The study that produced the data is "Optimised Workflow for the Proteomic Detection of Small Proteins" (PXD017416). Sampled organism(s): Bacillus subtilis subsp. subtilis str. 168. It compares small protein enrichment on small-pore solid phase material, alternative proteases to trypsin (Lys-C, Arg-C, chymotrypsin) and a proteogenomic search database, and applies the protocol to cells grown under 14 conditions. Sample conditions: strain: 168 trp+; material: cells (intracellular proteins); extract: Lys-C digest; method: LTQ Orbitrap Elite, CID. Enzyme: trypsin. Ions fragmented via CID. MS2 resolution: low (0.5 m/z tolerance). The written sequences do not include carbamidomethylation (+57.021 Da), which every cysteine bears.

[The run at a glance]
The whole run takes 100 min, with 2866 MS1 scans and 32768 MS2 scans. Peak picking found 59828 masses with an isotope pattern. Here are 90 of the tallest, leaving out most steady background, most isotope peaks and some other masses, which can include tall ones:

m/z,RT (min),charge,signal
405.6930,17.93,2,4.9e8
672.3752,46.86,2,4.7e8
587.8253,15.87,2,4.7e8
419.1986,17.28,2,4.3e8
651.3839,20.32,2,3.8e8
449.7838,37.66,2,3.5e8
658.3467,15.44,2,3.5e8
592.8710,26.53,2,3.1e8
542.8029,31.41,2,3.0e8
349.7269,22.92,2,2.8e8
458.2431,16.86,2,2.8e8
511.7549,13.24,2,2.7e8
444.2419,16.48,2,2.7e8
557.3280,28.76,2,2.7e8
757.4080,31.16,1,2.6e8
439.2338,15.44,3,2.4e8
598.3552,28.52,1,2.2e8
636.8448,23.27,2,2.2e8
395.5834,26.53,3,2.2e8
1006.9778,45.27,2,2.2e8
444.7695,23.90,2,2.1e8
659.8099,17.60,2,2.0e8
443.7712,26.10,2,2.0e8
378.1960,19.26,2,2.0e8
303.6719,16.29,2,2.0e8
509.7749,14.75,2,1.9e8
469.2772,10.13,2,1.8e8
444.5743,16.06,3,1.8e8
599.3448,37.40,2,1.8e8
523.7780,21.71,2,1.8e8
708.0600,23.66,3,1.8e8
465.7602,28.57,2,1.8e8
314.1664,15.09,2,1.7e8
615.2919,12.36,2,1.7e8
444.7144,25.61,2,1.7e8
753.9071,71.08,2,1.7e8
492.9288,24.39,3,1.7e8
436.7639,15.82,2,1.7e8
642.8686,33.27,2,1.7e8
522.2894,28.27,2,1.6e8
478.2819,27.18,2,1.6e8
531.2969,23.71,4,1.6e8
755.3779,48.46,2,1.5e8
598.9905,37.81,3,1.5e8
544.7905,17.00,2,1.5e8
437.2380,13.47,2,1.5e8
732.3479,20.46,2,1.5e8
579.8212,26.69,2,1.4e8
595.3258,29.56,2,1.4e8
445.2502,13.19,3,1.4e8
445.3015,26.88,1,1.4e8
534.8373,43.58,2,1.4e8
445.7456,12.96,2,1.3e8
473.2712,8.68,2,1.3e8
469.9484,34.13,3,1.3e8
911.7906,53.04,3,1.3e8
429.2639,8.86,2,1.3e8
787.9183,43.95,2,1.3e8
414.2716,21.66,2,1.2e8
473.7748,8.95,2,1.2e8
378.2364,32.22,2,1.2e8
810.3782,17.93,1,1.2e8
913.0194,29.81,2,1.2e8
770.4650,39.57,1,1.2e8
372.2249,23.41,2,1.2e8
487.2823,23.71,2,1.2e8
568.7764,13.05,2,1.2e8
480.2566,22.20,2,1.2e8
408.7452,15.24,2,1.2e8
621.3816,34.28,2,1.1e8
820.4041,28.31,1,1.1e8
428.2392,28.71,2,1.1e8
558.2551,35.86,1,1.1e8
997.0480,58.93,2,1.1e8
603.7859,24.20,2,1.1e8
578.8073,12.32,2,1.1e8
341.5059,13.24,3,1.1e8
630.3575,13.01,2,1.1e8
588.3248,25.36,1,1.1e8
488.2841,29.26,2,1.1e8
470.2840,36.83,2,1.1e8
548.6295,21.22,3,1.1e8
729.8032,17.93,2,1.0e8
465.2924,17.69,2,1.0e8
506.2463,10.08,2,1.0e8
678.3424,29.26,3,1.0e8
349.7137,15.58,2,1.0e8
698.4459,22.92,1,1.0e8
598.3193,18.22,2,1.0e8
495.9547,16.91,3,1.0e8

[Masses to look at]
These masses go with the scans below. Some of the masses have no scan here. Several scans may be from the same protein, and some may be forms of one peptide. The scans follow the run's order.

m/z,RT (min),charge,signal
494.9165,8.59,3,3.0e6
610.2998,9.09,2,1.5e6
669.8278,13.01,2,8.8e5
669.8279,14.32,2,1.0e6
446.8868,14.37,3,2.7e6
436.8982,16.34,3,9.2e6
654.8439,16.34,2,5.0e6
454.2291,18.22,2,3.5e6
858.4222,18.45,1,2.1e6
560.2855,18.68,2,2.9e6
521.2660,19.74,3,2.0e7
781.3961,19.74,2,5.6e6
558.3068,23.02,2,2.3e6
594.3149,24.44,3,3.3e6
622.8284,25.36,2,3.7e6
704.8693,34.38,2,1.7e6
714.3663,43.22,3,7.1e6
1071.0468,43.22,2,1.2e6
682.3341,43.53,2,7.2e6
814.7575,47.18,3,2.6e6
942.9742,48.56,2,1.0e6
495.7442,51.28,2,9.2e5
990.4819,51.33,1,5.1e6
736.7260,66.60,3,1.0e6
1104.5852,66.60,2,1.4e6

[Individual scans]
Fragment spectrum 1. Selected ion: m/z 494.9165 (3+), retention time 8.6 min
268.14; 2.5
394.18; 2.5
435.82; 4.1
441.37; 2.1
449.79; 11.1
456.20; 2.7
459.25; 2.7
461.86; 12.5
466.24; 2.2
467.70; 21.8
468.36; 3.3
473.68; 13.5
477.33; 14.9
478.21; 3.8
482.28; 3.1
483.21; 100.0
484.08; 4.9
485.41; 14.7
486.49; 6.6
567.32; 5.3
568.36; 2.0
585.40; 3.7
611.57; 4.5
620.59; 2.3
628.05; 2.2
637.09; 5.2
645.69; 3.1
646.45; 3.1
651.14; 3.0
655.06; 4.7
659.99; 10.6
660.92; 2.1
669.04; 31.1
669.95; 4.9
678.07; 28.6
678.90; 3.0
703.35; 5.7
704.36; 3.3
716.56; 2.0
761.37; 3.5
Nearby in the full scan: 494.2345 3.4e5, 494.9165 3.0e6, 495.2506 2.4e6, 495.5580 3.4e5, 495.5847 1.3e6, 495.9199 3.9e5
Interpreted peaks:
y(8)²⁺	483.21
b(11)²⁺	669.04
y(11)²⁺	678.07
y(8)-H2O²⁺	473.68
b(7)²⁺	449.79
b(11)-H2O²⁺	659.99
y(5)-H2O	567.32
y(5)	585.40
b(6)	761.37
y(4)-H2O	466.24
y(5)-H2O M+1	568.36
Top candidate: KDQM[Oxidation]IEHTISHK (almost certain)
Protein: DNA-directed RNA polymerase subunit omega (rpoZ, O35011)

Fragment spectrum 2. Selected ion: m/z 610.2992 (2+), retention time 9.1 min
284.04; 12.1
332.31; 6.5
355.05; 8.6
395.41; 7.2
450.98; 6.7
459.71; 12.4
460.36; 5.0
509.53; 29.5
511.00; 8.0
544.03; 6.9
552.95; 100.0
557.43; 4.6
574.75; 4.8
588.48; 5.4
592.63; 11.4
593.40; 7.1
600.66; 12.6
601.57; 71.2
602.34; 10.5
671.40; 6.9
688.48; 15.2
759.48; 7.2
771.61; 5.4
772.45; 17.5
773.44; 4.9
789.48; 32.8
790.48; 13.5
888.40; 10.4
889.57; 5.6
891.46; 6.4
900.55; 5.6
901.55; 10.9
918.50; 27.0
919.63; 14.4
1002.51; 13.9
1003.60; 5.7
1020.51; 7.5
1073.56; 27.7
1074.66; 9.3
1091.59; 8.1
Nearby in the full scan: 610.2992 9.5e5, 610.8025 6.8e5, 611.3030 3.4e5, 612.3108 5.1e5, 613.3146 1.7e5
Interpreted peaks:
y(10)²⁺	552.95
precursor-H2O²⁺	601.57
y(7)	789.48
y(9)²⁺	509.53
b(10)	1073.56
y(8)	918.50
y(7)-NH3	772.45
y(6)	688.48
y(8) M+1	919.63
b(9)	1002.51
y(7) M+1	790.48
y(8)²⁺	459.71
b(3)-H2O	284.04
y(8)-NH3	901.55
b(8)	888.40
b(10) M+1	1074.66
b(7)	759.48
y(7)²⁺	395.41
y(6)-NH3	671.40
y(3)	332.31
b(9) M+1	1003.60
y(8)-H2O	900.55
b(8) M+1	889.57
y(7)-NH3 M+1	773.44
Top candidate: DSVETARENAK (almost certain)
Protein: Formate-dependent phosphoribosylglycinamide formyltransferase (purT, P39771)

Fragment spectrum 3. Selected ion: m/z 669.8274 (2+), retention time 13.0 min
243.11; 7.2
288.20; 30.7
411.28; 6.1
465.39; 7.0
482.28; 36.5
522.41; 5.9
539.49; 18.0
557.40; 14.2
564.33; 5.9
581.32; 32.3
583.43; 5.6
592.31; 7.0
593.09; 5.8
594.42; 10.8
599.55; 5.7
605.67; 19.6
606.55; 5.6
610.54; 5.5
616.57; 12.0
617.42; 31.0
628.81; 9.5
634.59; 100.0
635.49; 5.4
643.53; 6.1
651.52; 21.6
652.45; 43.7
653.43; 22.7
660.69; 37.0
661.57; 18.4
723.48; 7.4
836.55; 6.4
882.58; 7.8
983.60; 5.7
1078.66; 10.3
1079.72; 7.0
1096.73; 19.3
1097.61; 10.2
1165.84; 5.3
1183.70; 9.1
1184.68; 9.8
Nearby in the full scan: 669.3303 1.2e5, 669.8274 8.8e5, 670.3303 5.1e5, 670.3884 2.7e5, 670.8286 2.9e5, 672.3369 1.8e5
Interpreted peaks:
precursor-H2O²⁺	660.69
b(9)	1096.73
y(9)-H2O²⁺	539.49
b(5)	616.57
y(5)	594.42
b(9)-H2O or y(9)-NH3	1078.66
b(9) M+1	1097.61
b(10)	1183.70
b(7)	882.58
y(6)	723.48
y(2)	243.11
y(7)	836.55
b(8)	983.60
b(5)-NH3	599.55
Top candidate: KDQMIEHTISH (almost certain)
Protein: DNA-directed RNA polymerase subunit omega (rpoZ, O35011)

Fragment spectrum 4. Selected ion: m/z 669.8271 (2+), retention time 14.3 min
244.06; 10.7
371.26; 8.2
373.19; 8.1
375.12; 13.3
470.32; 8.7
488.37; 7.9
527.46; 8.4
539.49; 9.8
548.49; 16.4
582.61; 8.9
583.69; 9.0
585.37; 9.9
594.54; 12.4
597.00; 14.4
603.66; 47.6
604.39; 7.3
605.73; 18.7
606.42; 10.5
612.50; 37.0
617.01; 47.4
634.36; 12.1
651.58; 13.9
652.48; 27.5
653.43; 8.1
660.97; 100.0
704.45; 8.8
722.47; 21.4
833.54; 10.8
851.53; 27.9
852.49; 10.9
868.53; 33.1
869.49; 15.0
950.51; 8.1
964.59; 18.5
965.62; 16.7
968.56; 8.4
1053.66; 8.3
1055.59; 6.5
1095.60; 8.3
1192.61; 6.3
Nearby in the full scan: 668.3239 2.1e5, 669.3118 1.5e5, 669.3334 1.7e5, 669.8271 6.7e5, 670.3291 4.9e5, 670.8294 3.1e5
Interpreted peaks:
precursor-H2O²⁺	660.97
y(10)²⁺	612.50
y(7)	851.53
y(6)	722.47
y(8)	964.59
y(9)²⁺	548.49
b(10)²⁺	597.00
b(3)	375.12
y(7) M+1	852.49
y(7)-H2O	833.54
b(2)	244.06
y(5)	585.37
y(9)-H2O²⁺	539.49
y(6)-H2O	704.45
b(4)-H2O	470.32
b(8)	968.56
y(9)	1095.60
y(3)	371.26
b(8)-H2O	950.51
b(4)	488.37
b(9)	1055.59
b(10)	1192.61
Top candidate: DQMIEHTISHK (almost certain)
Protein: DNA-directed RNA polymerase subunit omega (rpoZ, O35011)

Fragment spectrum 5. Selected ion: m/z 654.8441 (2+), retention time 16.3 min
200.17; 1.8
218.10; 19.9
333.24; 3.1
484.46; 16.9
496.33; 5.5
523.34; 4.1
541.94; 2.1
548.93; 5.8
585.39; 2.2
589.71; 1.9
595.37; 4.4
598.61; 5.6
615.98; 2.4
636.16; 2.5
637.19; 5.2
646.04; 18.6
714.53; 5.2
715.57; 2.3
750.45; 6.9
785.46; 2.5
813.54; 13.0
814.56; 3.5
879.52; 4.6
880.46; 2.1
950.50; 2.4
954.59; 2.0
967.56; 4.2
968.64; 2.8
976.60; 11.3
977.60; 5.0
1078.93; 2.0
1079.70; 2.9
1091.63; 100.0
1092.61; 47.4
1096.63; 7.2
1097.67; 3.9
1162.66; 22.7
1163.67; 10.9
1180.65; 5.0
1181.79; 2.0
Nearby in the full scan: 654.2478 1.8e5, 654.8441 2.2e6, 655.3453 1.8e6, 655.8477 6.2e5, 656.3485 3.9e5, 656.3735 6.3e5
Interpreted peaks:
b(9)	1091.63
b(9) M+1	1092.61
b(10)	1162.66
y(2)	218.10
precursor-H2O²⁺	646.04
y(8)²⁺	484.46
b(7)	813.54
b(8)	976.60
b(10) M+1	1163.67
y(9)	1096.63
y(9)²⁺	548.93
y(10)²⁺	598.61
y(4)	496.33
b(6)	714.53
b(8) M+1	977.60
y(5)	595.37
y(8)	967.56
y(9) M+1	1097.67
b(7) M+1	814.56
y(3)	333.24
y(8) M+1	968.64
a(7)	785.46
y(8)-NH3	950.50
b(6) M+1	715.57
b(5)	585.39
y(2)-H2O	200.17
Top candidate: LVESREVYDAK (almost certain)
Protein: ADP-ribose pyrophosphatase (nudF, P54570)

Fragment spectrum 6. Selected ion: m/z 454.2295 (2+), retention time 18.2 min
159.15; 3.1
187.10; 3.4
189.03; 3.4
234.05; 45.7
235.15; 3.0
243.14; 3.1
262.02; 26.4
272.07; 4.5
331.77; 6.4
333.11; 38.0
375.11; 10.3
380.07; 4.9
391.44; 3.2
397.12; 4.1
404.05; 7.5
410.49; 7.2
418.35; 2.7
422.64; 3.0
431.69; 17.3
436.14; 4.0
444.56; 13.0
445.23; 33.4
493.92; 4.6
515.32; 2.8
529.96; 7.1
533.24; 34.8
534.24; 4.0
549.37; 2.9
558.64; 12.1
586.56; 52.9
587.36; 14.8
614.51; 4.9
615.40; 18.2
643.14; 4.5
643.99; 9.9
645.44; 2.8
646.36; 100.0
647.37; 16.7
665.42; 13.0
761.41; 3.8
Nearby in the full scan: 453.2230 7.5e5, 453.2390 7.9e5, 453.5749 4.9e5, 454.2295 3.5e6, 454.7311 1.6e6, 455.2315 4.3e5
Interpreted peaks:
y(6)	646.36
a(2)	234.05
y(3) or b(3)	333.11
precursor-H2O²⁺	445.23
y(2) or b(2)	262.02
y(6) M+1	647.37
b(7)	761.41
Top candidate: FNALEADK (less likely); NKTDTSNK (less likely)
Protein: Phage protein (B4122_3727, A0AAP1DYP4), if the peptide is right

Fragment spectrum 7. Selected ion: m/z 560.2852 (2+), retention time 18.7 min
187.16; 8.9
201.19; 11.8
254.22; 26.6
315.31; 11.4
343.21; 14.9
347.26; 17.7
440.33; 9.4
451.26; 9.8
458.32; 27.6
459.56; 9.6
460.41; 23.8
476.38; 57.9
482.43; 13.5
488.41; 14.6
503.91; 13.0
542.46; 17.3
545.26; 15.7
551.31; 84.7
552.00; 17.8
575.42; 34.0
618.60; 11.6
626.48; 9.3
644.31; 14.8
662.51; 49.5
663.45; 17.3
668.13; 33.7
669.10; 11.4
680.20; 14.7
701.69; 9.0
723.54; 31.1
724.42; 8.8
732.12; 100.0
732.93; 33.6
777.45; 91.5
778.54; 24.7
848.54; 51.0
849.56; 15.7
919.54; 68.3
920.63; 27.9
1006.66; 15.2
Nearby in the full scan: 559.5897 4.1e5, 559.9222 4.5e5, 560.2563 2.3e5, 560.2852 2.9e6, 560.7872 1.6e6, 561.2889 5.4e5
Interpreted peaks:
y(7)	777.45
precursor-H2O²⁺	551.31
y(9)	919.54
y(4)	476.38
y(8)	848.54
y(6)	662.51
y(5)	575.42
y(9) M+1	920.63
b(5)	458.32
b(3)-H2O	254.22
y(7) M+1	778.54
y(9)²⁺	460.41
y(3)	347.26
y(6) M+1	663.45
b(6)	545.26
y(8) M+1	849.56
y(10)	1006.66
b(4)	343.21
b(7)	644.31
y(10)²⁺	503.91
b(2)	201.19
a(4)	315.31
b(5)-H2O	440.33
b(7)-H2O	626.48
Top candidate: LSAADSVETAR (almost certain)
Protein: Formate-dependent phosphoribosylglycinamide formyltransferase (purT, P39771)

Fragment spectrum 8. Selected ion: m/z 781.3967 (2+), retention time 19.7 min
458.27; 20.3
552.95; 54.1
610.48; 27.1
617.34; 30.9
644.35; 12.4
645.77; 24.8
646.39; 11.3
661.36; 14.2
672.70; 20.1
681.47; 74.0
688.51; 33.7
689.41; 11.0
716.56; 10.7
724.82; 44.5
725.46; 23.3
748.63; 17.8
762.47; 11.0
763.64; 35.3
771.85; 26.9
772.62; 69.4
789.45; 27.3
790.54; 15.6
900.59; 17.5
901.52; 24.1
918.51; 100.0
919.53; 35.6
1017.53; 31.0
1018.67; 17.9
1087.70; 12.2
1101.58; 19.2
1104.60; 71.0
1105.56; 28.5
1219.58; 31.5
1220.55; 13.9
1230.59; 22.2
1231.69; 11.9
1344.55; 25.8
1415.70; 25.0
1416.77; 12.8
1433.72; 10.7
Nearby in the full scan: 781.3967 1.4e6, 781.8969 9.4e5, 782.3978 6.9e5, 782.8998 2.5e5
Compared with scan 2, this peptide measures about 342.19 Da heavier. Recurring here: scan 2's y(6), y(7), y(8) and y(10)²⁺. Moved by the same mass: that scan's b(7) to 1101.58 (b(11) here), b(8) to 1230.59 (b(12) here), b(10) to 1415.70 (b(14) here).
Interpreted peaks:
y(8)	918.51
y(13)²⁺	681.47
y(10)	1104.60
precursor-H2O²⁺	772.62
y(10)²⁺	552.95
y(14)²⁺	724.82
y(8) M+1	919.53
y(6)	688.51
y(11)	1219.58
y(9)	1017.53
y(5)	617.34
y(10) M+1	1105.56
y(7)	789.45
y(11)²⁺	610.48
b(14)	1415.70
y(12)²⁺	645.77
y(8)-NH3	901.52
b(12)	1230.59
b(5)	458.27
b(11)	1101.58
y(9) M+1	1018.67
y(7) M+1	790.54
y(11) M+1	1220.55
b(14) M+1	1416.77
b(7)	644.35
b(12) M+1	1231.69
y(6) M+1	689.41
Top candidate: LSAADSVETARENAK (almost certain)
Protein: Formate-dependent phosphoribosylglycinamide formyltransferase (purT, P39771)

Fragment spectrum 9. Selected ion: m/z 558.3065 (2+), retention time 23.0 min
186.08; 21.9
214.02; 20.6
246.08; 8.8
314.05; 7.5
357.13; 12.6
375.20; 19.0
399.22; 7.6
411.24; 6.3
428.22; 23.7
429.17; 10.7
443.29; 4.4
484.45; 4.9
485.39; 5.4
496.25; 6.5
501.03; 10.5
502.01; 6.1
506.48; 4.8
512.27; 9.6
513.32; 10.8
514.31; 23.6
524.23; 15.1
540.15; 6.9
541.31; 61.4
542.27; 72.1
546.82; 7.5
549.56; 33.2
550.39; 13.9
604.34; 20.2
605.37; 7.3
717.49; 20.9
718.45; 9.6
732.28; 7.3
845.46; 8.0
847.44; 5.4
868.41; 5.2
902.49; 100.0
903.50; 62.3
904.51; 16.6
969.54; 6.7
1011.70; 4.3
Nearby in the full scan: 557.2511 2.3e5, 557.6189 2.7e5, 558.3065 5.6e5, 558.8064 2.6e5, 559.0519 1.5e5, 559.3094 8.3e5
Interpreted peaks:
y(8)	902.49
y(8) M+1	903.50
precursor-H2O²⁺	549.56
a(2)	186.08
y(6)	717.49
b(2)	214.02
y(5)	604.34
y(6) M+1	718.45
b(5)	512.27
y(7)	845.46
b(4)	399.22
y(5) M+1	605.37
b(9)	969.54
b(8)	868.41
Top candidate: NVGQIDQITK (almost certain)
Protein: Putative sensory transducer protein YfmS (yfmS, O06477)

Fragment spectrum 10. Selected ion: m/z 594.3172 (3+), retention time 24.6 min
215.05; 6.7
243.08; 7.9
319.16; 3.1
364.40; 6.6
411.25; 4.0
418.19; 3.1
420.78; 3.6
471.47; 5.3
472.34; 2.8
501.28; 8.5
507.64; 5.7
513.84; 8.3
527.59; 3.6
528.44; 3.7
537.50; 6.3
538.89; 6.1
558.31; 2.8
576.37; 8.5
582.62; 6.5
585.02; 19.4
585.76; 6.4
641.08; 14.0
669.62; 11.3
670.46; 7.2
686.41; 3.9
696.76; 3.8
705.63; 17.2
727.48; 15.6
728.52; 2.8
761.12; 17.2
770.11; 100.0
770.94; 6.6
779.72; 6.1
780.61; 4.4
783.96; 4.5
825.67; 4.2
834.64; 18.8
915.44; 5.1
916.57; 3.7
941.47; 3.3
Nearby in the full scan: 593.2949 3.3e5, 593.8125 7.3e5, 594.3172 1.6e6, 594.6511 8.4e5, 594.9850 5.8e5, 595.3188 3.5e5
Interpreted peaks:
y(14)²⁺	770.11
y(15)²⁺	834.64
y(13)²⁺	705.63
y(14)-H2O²⁺	761.12
y(7)	727.48
y(12)²⁺	641.08
b(4)	501.28
b(10)²⁺	576.37
y(14)³⁺	513.84
b(2)	243.08
y(7)²⁺	364.40
y(10)²⁺	538.89
b(8)²⁺	471.47
y(8)²⁺	420.78
b(8)	941.47
y(7) M+1	728.52
b(5)	558.31
Top candidate: LEEEGFHVIPNARAAK (almost certain)
Protein: Formate-dependent phosphoribosylglycinamide formyltransferase (purT, P39771)

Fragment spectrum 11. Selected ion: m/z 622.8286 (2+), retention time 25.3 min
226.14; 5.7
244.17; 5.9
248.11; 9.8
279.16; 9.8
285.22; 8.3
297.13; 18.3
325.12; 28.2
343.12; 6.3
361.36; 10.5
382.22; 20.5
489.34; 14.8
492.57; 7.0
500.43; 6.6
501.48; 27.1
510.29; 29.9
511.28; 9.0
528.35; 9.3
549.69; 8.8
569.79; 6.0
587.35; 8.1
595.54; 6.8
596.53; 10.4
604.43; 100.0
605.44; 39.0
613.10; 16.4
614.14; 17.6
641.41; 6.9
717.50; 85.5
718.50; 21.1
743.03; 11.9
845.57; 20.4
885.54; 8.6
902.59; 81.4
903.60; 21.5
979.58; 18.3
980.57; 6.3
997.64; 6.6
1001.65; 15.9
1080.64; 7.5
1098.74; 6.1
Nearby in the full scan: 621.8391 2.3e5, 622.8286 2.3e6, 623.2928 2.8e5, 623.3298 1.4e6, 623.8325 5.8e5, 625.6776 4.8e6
Compared with scan 9, the neutral mass is about 129.04 Da heavier. The peaks in common include scan 9's y(5), y(6), y(7) and y(8). Shifted by that mass: that scan's b(2) to 343.12 (b(3) here), b(4) to 528.35 (b(5) here), b(5) to 641.41 (b(6) here), b(8) to 997.64 (b(9) here).
Interpreted peaks:
y(5)	604.43
y(6)	717.50
y(8)	902.59
y(5) M+1	605.44
b(5)-H2O	510.29
b(3)-H2O	325.12
y(9)²⁺	501.48
y(8) M+1	903.60
y(6) M+1	718.50
b(4)-H2O	382.22
y(7)	845.57
b(9)-H2O	979.58
precursor-H2O²⁺	614.14
y(9)	1001.65
y(4)	489.34
y(3)	361.36
y(2)	248.11
b(5)	528.35
y(8)-NH3	885.54
y(5)-NH3	587.35
b(10)-H2O	1080.64
y(9)-H2O²⁺	492.57
b(6)	641.41
a(5)	500.43
b(9)	997.64
b(3)	343.12
b(2)	244.17
b(2)-H2O	226.14
Top candidate: ENVGQIDQITK (almost certain)
Protein: Putative sensory transducer protein YfmS (yfmS, O06477)

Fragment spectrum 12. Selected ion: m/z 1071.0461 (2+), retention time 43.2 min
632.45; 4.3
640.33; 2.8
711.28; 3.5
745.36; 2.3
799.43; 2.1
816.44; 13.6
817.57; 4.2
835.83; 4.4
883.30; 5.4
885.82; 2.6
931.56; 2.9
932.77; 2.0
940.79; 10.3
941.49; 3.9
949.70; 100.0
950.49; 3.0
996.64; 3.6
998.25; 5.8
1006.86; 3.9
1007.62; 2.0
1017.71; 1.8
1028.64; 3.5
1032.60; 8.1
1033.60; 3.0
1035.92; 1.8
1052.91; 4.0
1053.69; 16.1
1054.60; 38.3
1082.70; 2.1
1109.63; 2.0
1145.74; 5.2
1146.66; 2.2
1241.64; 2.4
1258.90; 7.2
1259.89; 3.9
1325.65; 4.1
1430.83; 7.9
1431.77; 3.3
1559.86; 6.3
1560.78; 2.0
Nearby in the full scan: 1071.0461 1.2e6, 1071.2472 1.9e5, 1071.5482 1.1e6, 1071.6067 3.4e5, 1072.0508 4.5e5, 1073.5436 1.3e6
Interpreted peaks:
y(17)²⁺	949.70
y(7)	816.44
y(17)-H2O²⁺	940.79
y(9)	1032.60
y(13)	1430.83
y(11)	1258.90
y(14)	1559.86
b(9)	883.30
y(10)	1145.74
y(5)	632.45
y(7) M+1	817.57
b(13)	1325.65
y(11) M+1	1259.89
b(10)	996.64
b(7)	711.28
y(13) M+1	1431.77
y(9) M+1	1033.60
y(8)	931.56
y(11)-NH3	1241.64
y(6)	745.36
y(10) M+1	1146.66
y(7)-NH3	799.43
b(11)	1109.63
y(14) M+1	1560.78
Top candidate: AGDPLQEGDIITDAIRSNQK (almost certain)
Protein: Putative sensory transducer protein YfmS (yfmS, O06477)

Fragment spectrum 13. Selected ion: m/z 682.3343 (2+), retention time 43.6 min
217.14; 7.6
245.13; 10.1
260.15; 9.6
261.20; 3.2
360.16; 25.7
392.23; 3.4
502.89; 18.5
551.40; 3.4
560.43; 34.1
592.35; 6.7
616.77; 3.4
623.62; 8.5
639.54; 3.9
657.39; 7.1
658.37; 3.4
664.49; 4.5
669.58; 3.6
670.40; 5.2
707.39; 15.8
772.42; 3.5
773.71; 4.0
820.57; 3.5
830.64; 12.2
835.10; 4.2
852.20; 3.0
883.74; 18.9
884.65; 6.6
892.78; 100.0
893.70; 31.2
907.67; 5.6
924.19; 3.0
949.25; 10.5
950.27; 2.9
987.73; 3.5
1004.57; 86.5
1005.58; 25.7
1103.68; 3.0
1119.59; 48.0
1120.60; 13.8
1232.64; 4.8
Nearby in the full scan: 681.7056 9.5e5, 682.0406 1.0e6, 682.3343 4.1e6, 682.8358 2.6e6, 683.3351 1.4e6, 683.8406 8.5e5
Interpreted peaks:
y(9)	1004.57
y(10)	1119.59
y(10)²⁺	560.43
b(3)	360.16
y(9) M+1	1005.58
y(9)²⁺	502.89
y(6)	707.39
y(10) M+1	1120.60
b(2)	245.13
a(2)	217.14
b(6)	657.39
y(5)	592.35
y(11)	1232.64
b(7)	772.42
y(7)	820.57
y(11)²⁺	616.77
y(10)-H2O²⁺	551.40
b(6) M+1	658.37
y(3)	392.23
y(2)	261.20
b(10)	1103.68
Top candidate: MLDPSIDSLMNK (almost certain)
Protein: DNA-directed RNA polymerase subunit omega (rpoZ, O35011)

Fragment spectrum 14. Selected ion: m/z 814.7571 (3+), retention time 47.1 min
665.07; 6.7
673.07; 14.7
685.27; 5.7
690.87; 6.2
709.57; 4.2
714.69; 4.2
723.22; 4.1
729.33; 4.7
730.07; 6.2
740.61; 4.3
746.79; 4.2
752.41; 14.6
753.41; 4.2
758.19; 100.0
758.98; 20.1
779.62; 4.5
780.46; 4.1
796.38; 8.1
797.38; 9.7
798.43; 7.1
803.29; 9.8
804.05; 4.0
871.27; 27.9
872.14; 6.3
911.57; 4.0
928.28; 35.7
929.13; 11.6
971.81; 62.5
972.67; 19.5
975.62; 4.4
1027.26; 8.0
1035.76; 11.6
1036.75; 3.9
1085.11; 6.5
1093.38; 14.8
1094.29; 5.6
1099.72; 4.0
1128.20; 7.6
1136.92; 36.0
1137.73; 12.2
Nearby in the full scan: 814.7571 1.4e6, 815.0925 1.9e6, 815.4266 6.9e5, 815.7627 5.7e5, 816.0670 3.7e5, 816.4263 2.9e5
Interpreted peaks:
y(16)²⁺ or y(23)³⁺	758.19
y(20)²⁺	971.81
y(23)²⁺	1136.92
y(19)²⁺ or b(9)	928.28
y(18)²⁺	871.27
y(22)²⁺	1093.38
y(14)²⁺	673.07
y(21)²⁺	1035.76
b(8)-H2O	797.38
y(10)	975.62
Top candidate: GISDQSNLLGLNAAIEAARAGESGK (highly likely)
Protein: Putative sensory transducer protein YfmS (yfmS, O06477)

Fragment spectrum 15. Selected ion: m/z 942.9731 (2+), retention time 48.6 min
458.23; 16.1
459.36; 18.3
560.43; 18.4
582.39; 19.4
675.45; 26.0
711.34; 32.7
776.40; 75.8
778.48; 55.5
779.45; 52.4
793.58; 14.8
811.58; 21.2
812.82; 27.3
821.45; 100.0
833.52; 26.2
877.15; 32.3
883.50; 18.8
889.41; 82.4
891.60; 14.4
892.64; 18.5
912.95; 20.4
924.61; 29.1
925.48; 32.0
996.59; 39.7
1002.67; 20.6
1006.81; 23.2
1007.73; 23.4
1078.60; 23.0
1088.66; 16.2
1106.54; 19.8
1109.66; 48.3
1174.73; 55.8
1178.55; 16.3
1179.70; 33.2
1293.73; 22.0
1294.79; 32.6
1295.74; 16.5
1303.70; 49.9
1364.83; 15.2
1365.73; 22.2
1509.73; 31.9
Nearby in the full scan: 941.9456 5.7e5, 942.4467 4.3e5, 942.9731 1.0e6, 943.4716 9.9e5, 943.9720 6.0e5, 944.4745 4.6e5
Compared with scan 12, the neutral mass is about 256.15 Da lighter. Shared peaks include scan 12's b(7), b(9), b(10) and b(11). Moved by the same mass: that scan's y(7) to 560.43 (y(5) here), y(8) to 675.45 (y(6) here), y(9) to 776.40 (y(7) here), y(10) to 889.41 (y(8) here), y(11) to 1002.67 (y(9) here).
Interpreted peaks:
y(15)²⁺	821.45
y(8)	889.41
y(7)	776.40
y(11)	1174.73
y(12)	1303.70
b(11)	1109.66
b(10)	996.59
b(7)	711.34
b(17)²⁺	877.15
b(15)	1509.73
b(16)²⁺	833.52
y(6)	675.45
y(9)	1002.67
b(6)	582.39
b(9)	883.50
y(5)	560.43
Top candidate: AGDPLQEGDIITDAIRSN (almost certain)
Protein: Putative sensory transducer protein YfmS (yfmS, O06477)

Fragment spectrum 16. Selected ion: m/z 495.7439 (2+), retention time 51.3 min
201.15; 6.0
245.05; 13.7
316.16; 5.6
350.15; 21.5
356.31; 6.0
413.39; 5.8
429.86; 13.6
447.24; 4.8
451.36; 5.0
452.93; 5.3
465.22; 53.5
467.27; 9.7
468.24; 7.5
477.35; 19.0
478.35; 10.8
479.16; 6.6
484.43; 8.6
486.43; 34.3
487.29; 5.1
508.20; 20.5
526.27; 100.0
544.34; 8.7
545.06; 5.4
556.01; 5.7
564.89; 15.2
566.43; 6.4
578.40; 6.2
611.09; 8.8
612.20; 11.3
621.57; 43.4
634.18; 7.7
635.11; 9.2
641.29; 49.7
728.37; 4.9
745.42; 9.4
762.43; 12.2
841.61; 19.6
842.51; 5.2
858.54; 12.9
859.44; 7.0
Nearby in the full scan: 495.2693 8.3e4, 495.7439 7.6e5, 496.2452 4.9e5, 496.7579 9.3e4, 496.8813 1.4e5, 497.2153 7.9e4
Interpreted peaks:
b(5)	526.27
y(4)	465.22
b(6)	641.29
precursor-H2O²⁺	486.43
y(3)	350.15
b(5)-H2O	508.20
y(2)-H2O	245.05
y(7)	762.43
y(5)	578.40
a(2)	201.15
b(7)	728.37
y(4)-H2O	447.24
Top candidate: LDPSIDSLM (almost certain)
Protein: DNA-directed RNA polymerase subunit omega (rpoZ, O35011)

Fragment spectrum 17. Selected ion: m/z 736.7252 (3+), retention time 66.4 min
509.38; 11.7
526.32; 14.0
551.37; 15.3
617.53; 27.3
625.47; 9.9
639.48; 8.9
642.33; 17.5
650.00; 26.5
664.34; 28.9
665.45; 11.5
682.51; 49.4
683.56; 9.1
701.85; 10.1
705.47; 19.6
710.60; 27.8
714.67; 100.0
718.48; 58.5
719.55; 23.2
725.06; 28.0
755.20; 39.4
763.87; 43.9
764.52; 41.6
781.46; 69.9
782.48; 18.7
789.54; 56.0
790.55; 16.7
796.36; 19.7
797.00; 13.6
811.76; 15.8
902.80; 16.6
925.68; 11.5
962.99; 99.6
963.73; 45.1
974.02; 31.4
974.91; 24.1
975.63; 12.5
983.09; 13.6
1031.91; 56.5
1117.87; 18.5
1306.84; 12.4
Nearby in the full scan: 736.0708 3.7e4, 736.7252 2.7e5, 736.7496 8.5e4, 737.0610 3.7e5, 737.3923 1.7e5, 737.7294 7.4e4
Interpreted peaks:
y(13)²⁺	714.67
b(7)	781.46
y(6)	718.48
b(19)²⁺	1031.91
y(7)	789.54
b(6)	682.51
y(14)²⁺	763.87
b(6)-H2O	664.34
b(13)²⁺	710.60
y(5)	617.53
y(6) M+1	719.55
b(15)²⁺	796.36
b(7) M+1	782.48
y(7) M+1	790.55
y(8)	902.80
y(15)-H2O²⁺	811.76
b(5)-H2O	551.37
y(18)²⁺	983.09
b(12)	1306.84
y(17)-H2O²⁺	925.68
b(6)-H2O M+1	665.45
b(6) M+1	683.56
Top candidate: ENPDLIVPEVEAIATDELLK (almost certain)
Protein: Formate-dependent phosphoribosylglycinamide formyltransferase (purT, P39771)

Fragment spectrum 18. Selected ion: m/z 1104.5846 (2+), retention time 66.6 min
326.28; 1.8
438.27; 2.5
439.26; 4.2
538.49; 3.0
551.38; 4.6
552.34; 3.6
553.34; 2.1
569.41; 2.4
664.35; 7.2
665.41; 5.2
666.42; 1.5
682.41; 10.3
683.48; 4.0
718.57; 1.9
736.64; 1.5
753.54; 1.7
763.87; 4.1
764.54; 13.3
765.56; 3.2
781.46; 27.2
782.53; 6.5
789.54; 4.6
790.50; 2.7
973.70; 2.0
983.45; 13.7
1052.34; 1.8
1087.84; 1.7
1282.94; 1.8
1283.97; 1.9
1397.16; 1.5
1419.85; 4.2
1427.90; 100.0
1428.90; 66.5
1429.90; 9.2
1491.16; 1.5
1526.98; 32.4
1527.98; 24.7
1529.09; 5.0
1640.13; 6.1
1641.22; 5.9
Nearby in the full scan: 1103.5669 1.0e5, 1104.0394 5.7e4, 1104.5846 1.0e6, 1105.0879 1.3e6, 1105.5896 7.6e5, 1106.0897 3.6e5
The same neutral mass as scan 17, at another charge and at about the same time. The peaks in common include scan 17's b(6), b(7), y(6), y(7), y(14)²⁺ and y(18)²⁺.
Interpreted peaks:
y(13)	1427.90
y(13) M+1	1428.90
y(14)	1526.98
b(7)	781.46
y(14) M+1	1527.98
y(18)²⁺	983.45
b(6)	682.41
b(6)-H2O	664.35
b(7) M+1	782.53
y(15)	1640.13
y(15) M+1	1641.22
b(5)-H2O	551.38
y(7)	789.54
b(4)-NH3	439.26
b(13)	1419.85
y(14)²⁺	763.87
b(6) M+1	683.48
y(7) M+1	790.50
b(4)-H2O	438.27
b(5)	569.41
y(9)	973.70
y(6)	718.57
a(7)	753.54
Top candidate: ENPDLIVPEVEAIATDELLK (highly likely)
Protein: Formate-dependent phosphoribosylglycinamide formyltransferase (purT, P39771)

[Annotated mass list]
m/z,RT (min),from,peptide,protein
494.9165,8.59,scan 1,KDQM[Oxidation]IEHTISHK,rpoZ
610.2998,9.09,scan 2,DSVETARENAK,purT
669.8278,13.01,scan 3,KDQMIEHTISH,rpoZ
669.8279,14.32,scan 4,DQMIEHTISHK,rpoZ
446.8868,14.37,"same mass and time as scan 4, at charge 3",DQMIEHTISHK,rpoZ
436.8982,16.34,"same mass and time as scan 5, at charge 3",LVESREVYDAK,nudF
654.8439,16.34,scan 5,LVESREVYDAK,nudF
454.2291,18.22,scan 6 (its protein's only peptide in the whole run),FNALEADK (only a guess),"Phage protein (A0AAP1DYP4), if the peptide is right (rests on one peptide)"
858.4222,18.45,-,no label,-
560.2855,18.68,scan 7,LSAADSVETAR,purT
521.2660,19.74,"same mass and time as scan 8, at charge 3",LSAADSVETARENAK,purT
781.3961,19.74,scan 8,LSAADSVETARENAK,purT
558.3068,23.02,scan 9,NVGQIDQITK,yfmS
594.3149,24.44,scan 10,LEEEGFHVIPNARAAK,purT
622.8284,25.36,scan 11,ENVGQIDQITK,yfmS
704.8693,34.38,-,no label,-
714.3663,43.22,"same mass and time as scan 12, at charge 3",AGDPLQEGDIITDAIRSNQK,yfmS
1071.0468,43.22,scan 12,AGDPLQEGDIITDAIRSNQK,yfmS
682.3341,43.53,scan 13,MLDPSIDSLMNK,rpoZ
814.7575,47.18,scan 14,GISDQSNLLGLNAAIEAARAGESGK,yfmS
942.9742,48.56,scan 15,AGDPLQEGDIITDAIRSN,yfmS
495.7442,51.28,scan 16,LDPSIDSLM,rpoZ
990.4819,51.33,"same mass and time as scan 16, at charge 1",LDPSIDSLM,rpoZ
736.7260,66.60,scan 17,ENPDLIVPEVEAIATDELLK,purT
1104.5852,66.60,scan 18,ENPDLIVPEVEAIATDELLK,purT

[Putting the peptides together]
- Scans 1, 3, 4, 13 and 16: 5 peptides of DNA-directed RNA polymerase subunit omega (rpoZ, O35011). These scans cover residues 1-12 and 34-45 of its 67 residues.
- Scans 2, 7, 8, 10, 17 and 18: 5 peptides of Formate-dependent phosphoribosylglycinamide formyltransferase (purT, P39771). These scans cover residues 66-101 and 361-375 of its 384 residues.
- Scans 9, 11, 12, 14 and 15: 5 peptides of Putative sensory transducer protein YfmS (yfmS, O06477). These scans cover residues 58-77, 179-203 and 221-231 of its 286 residues.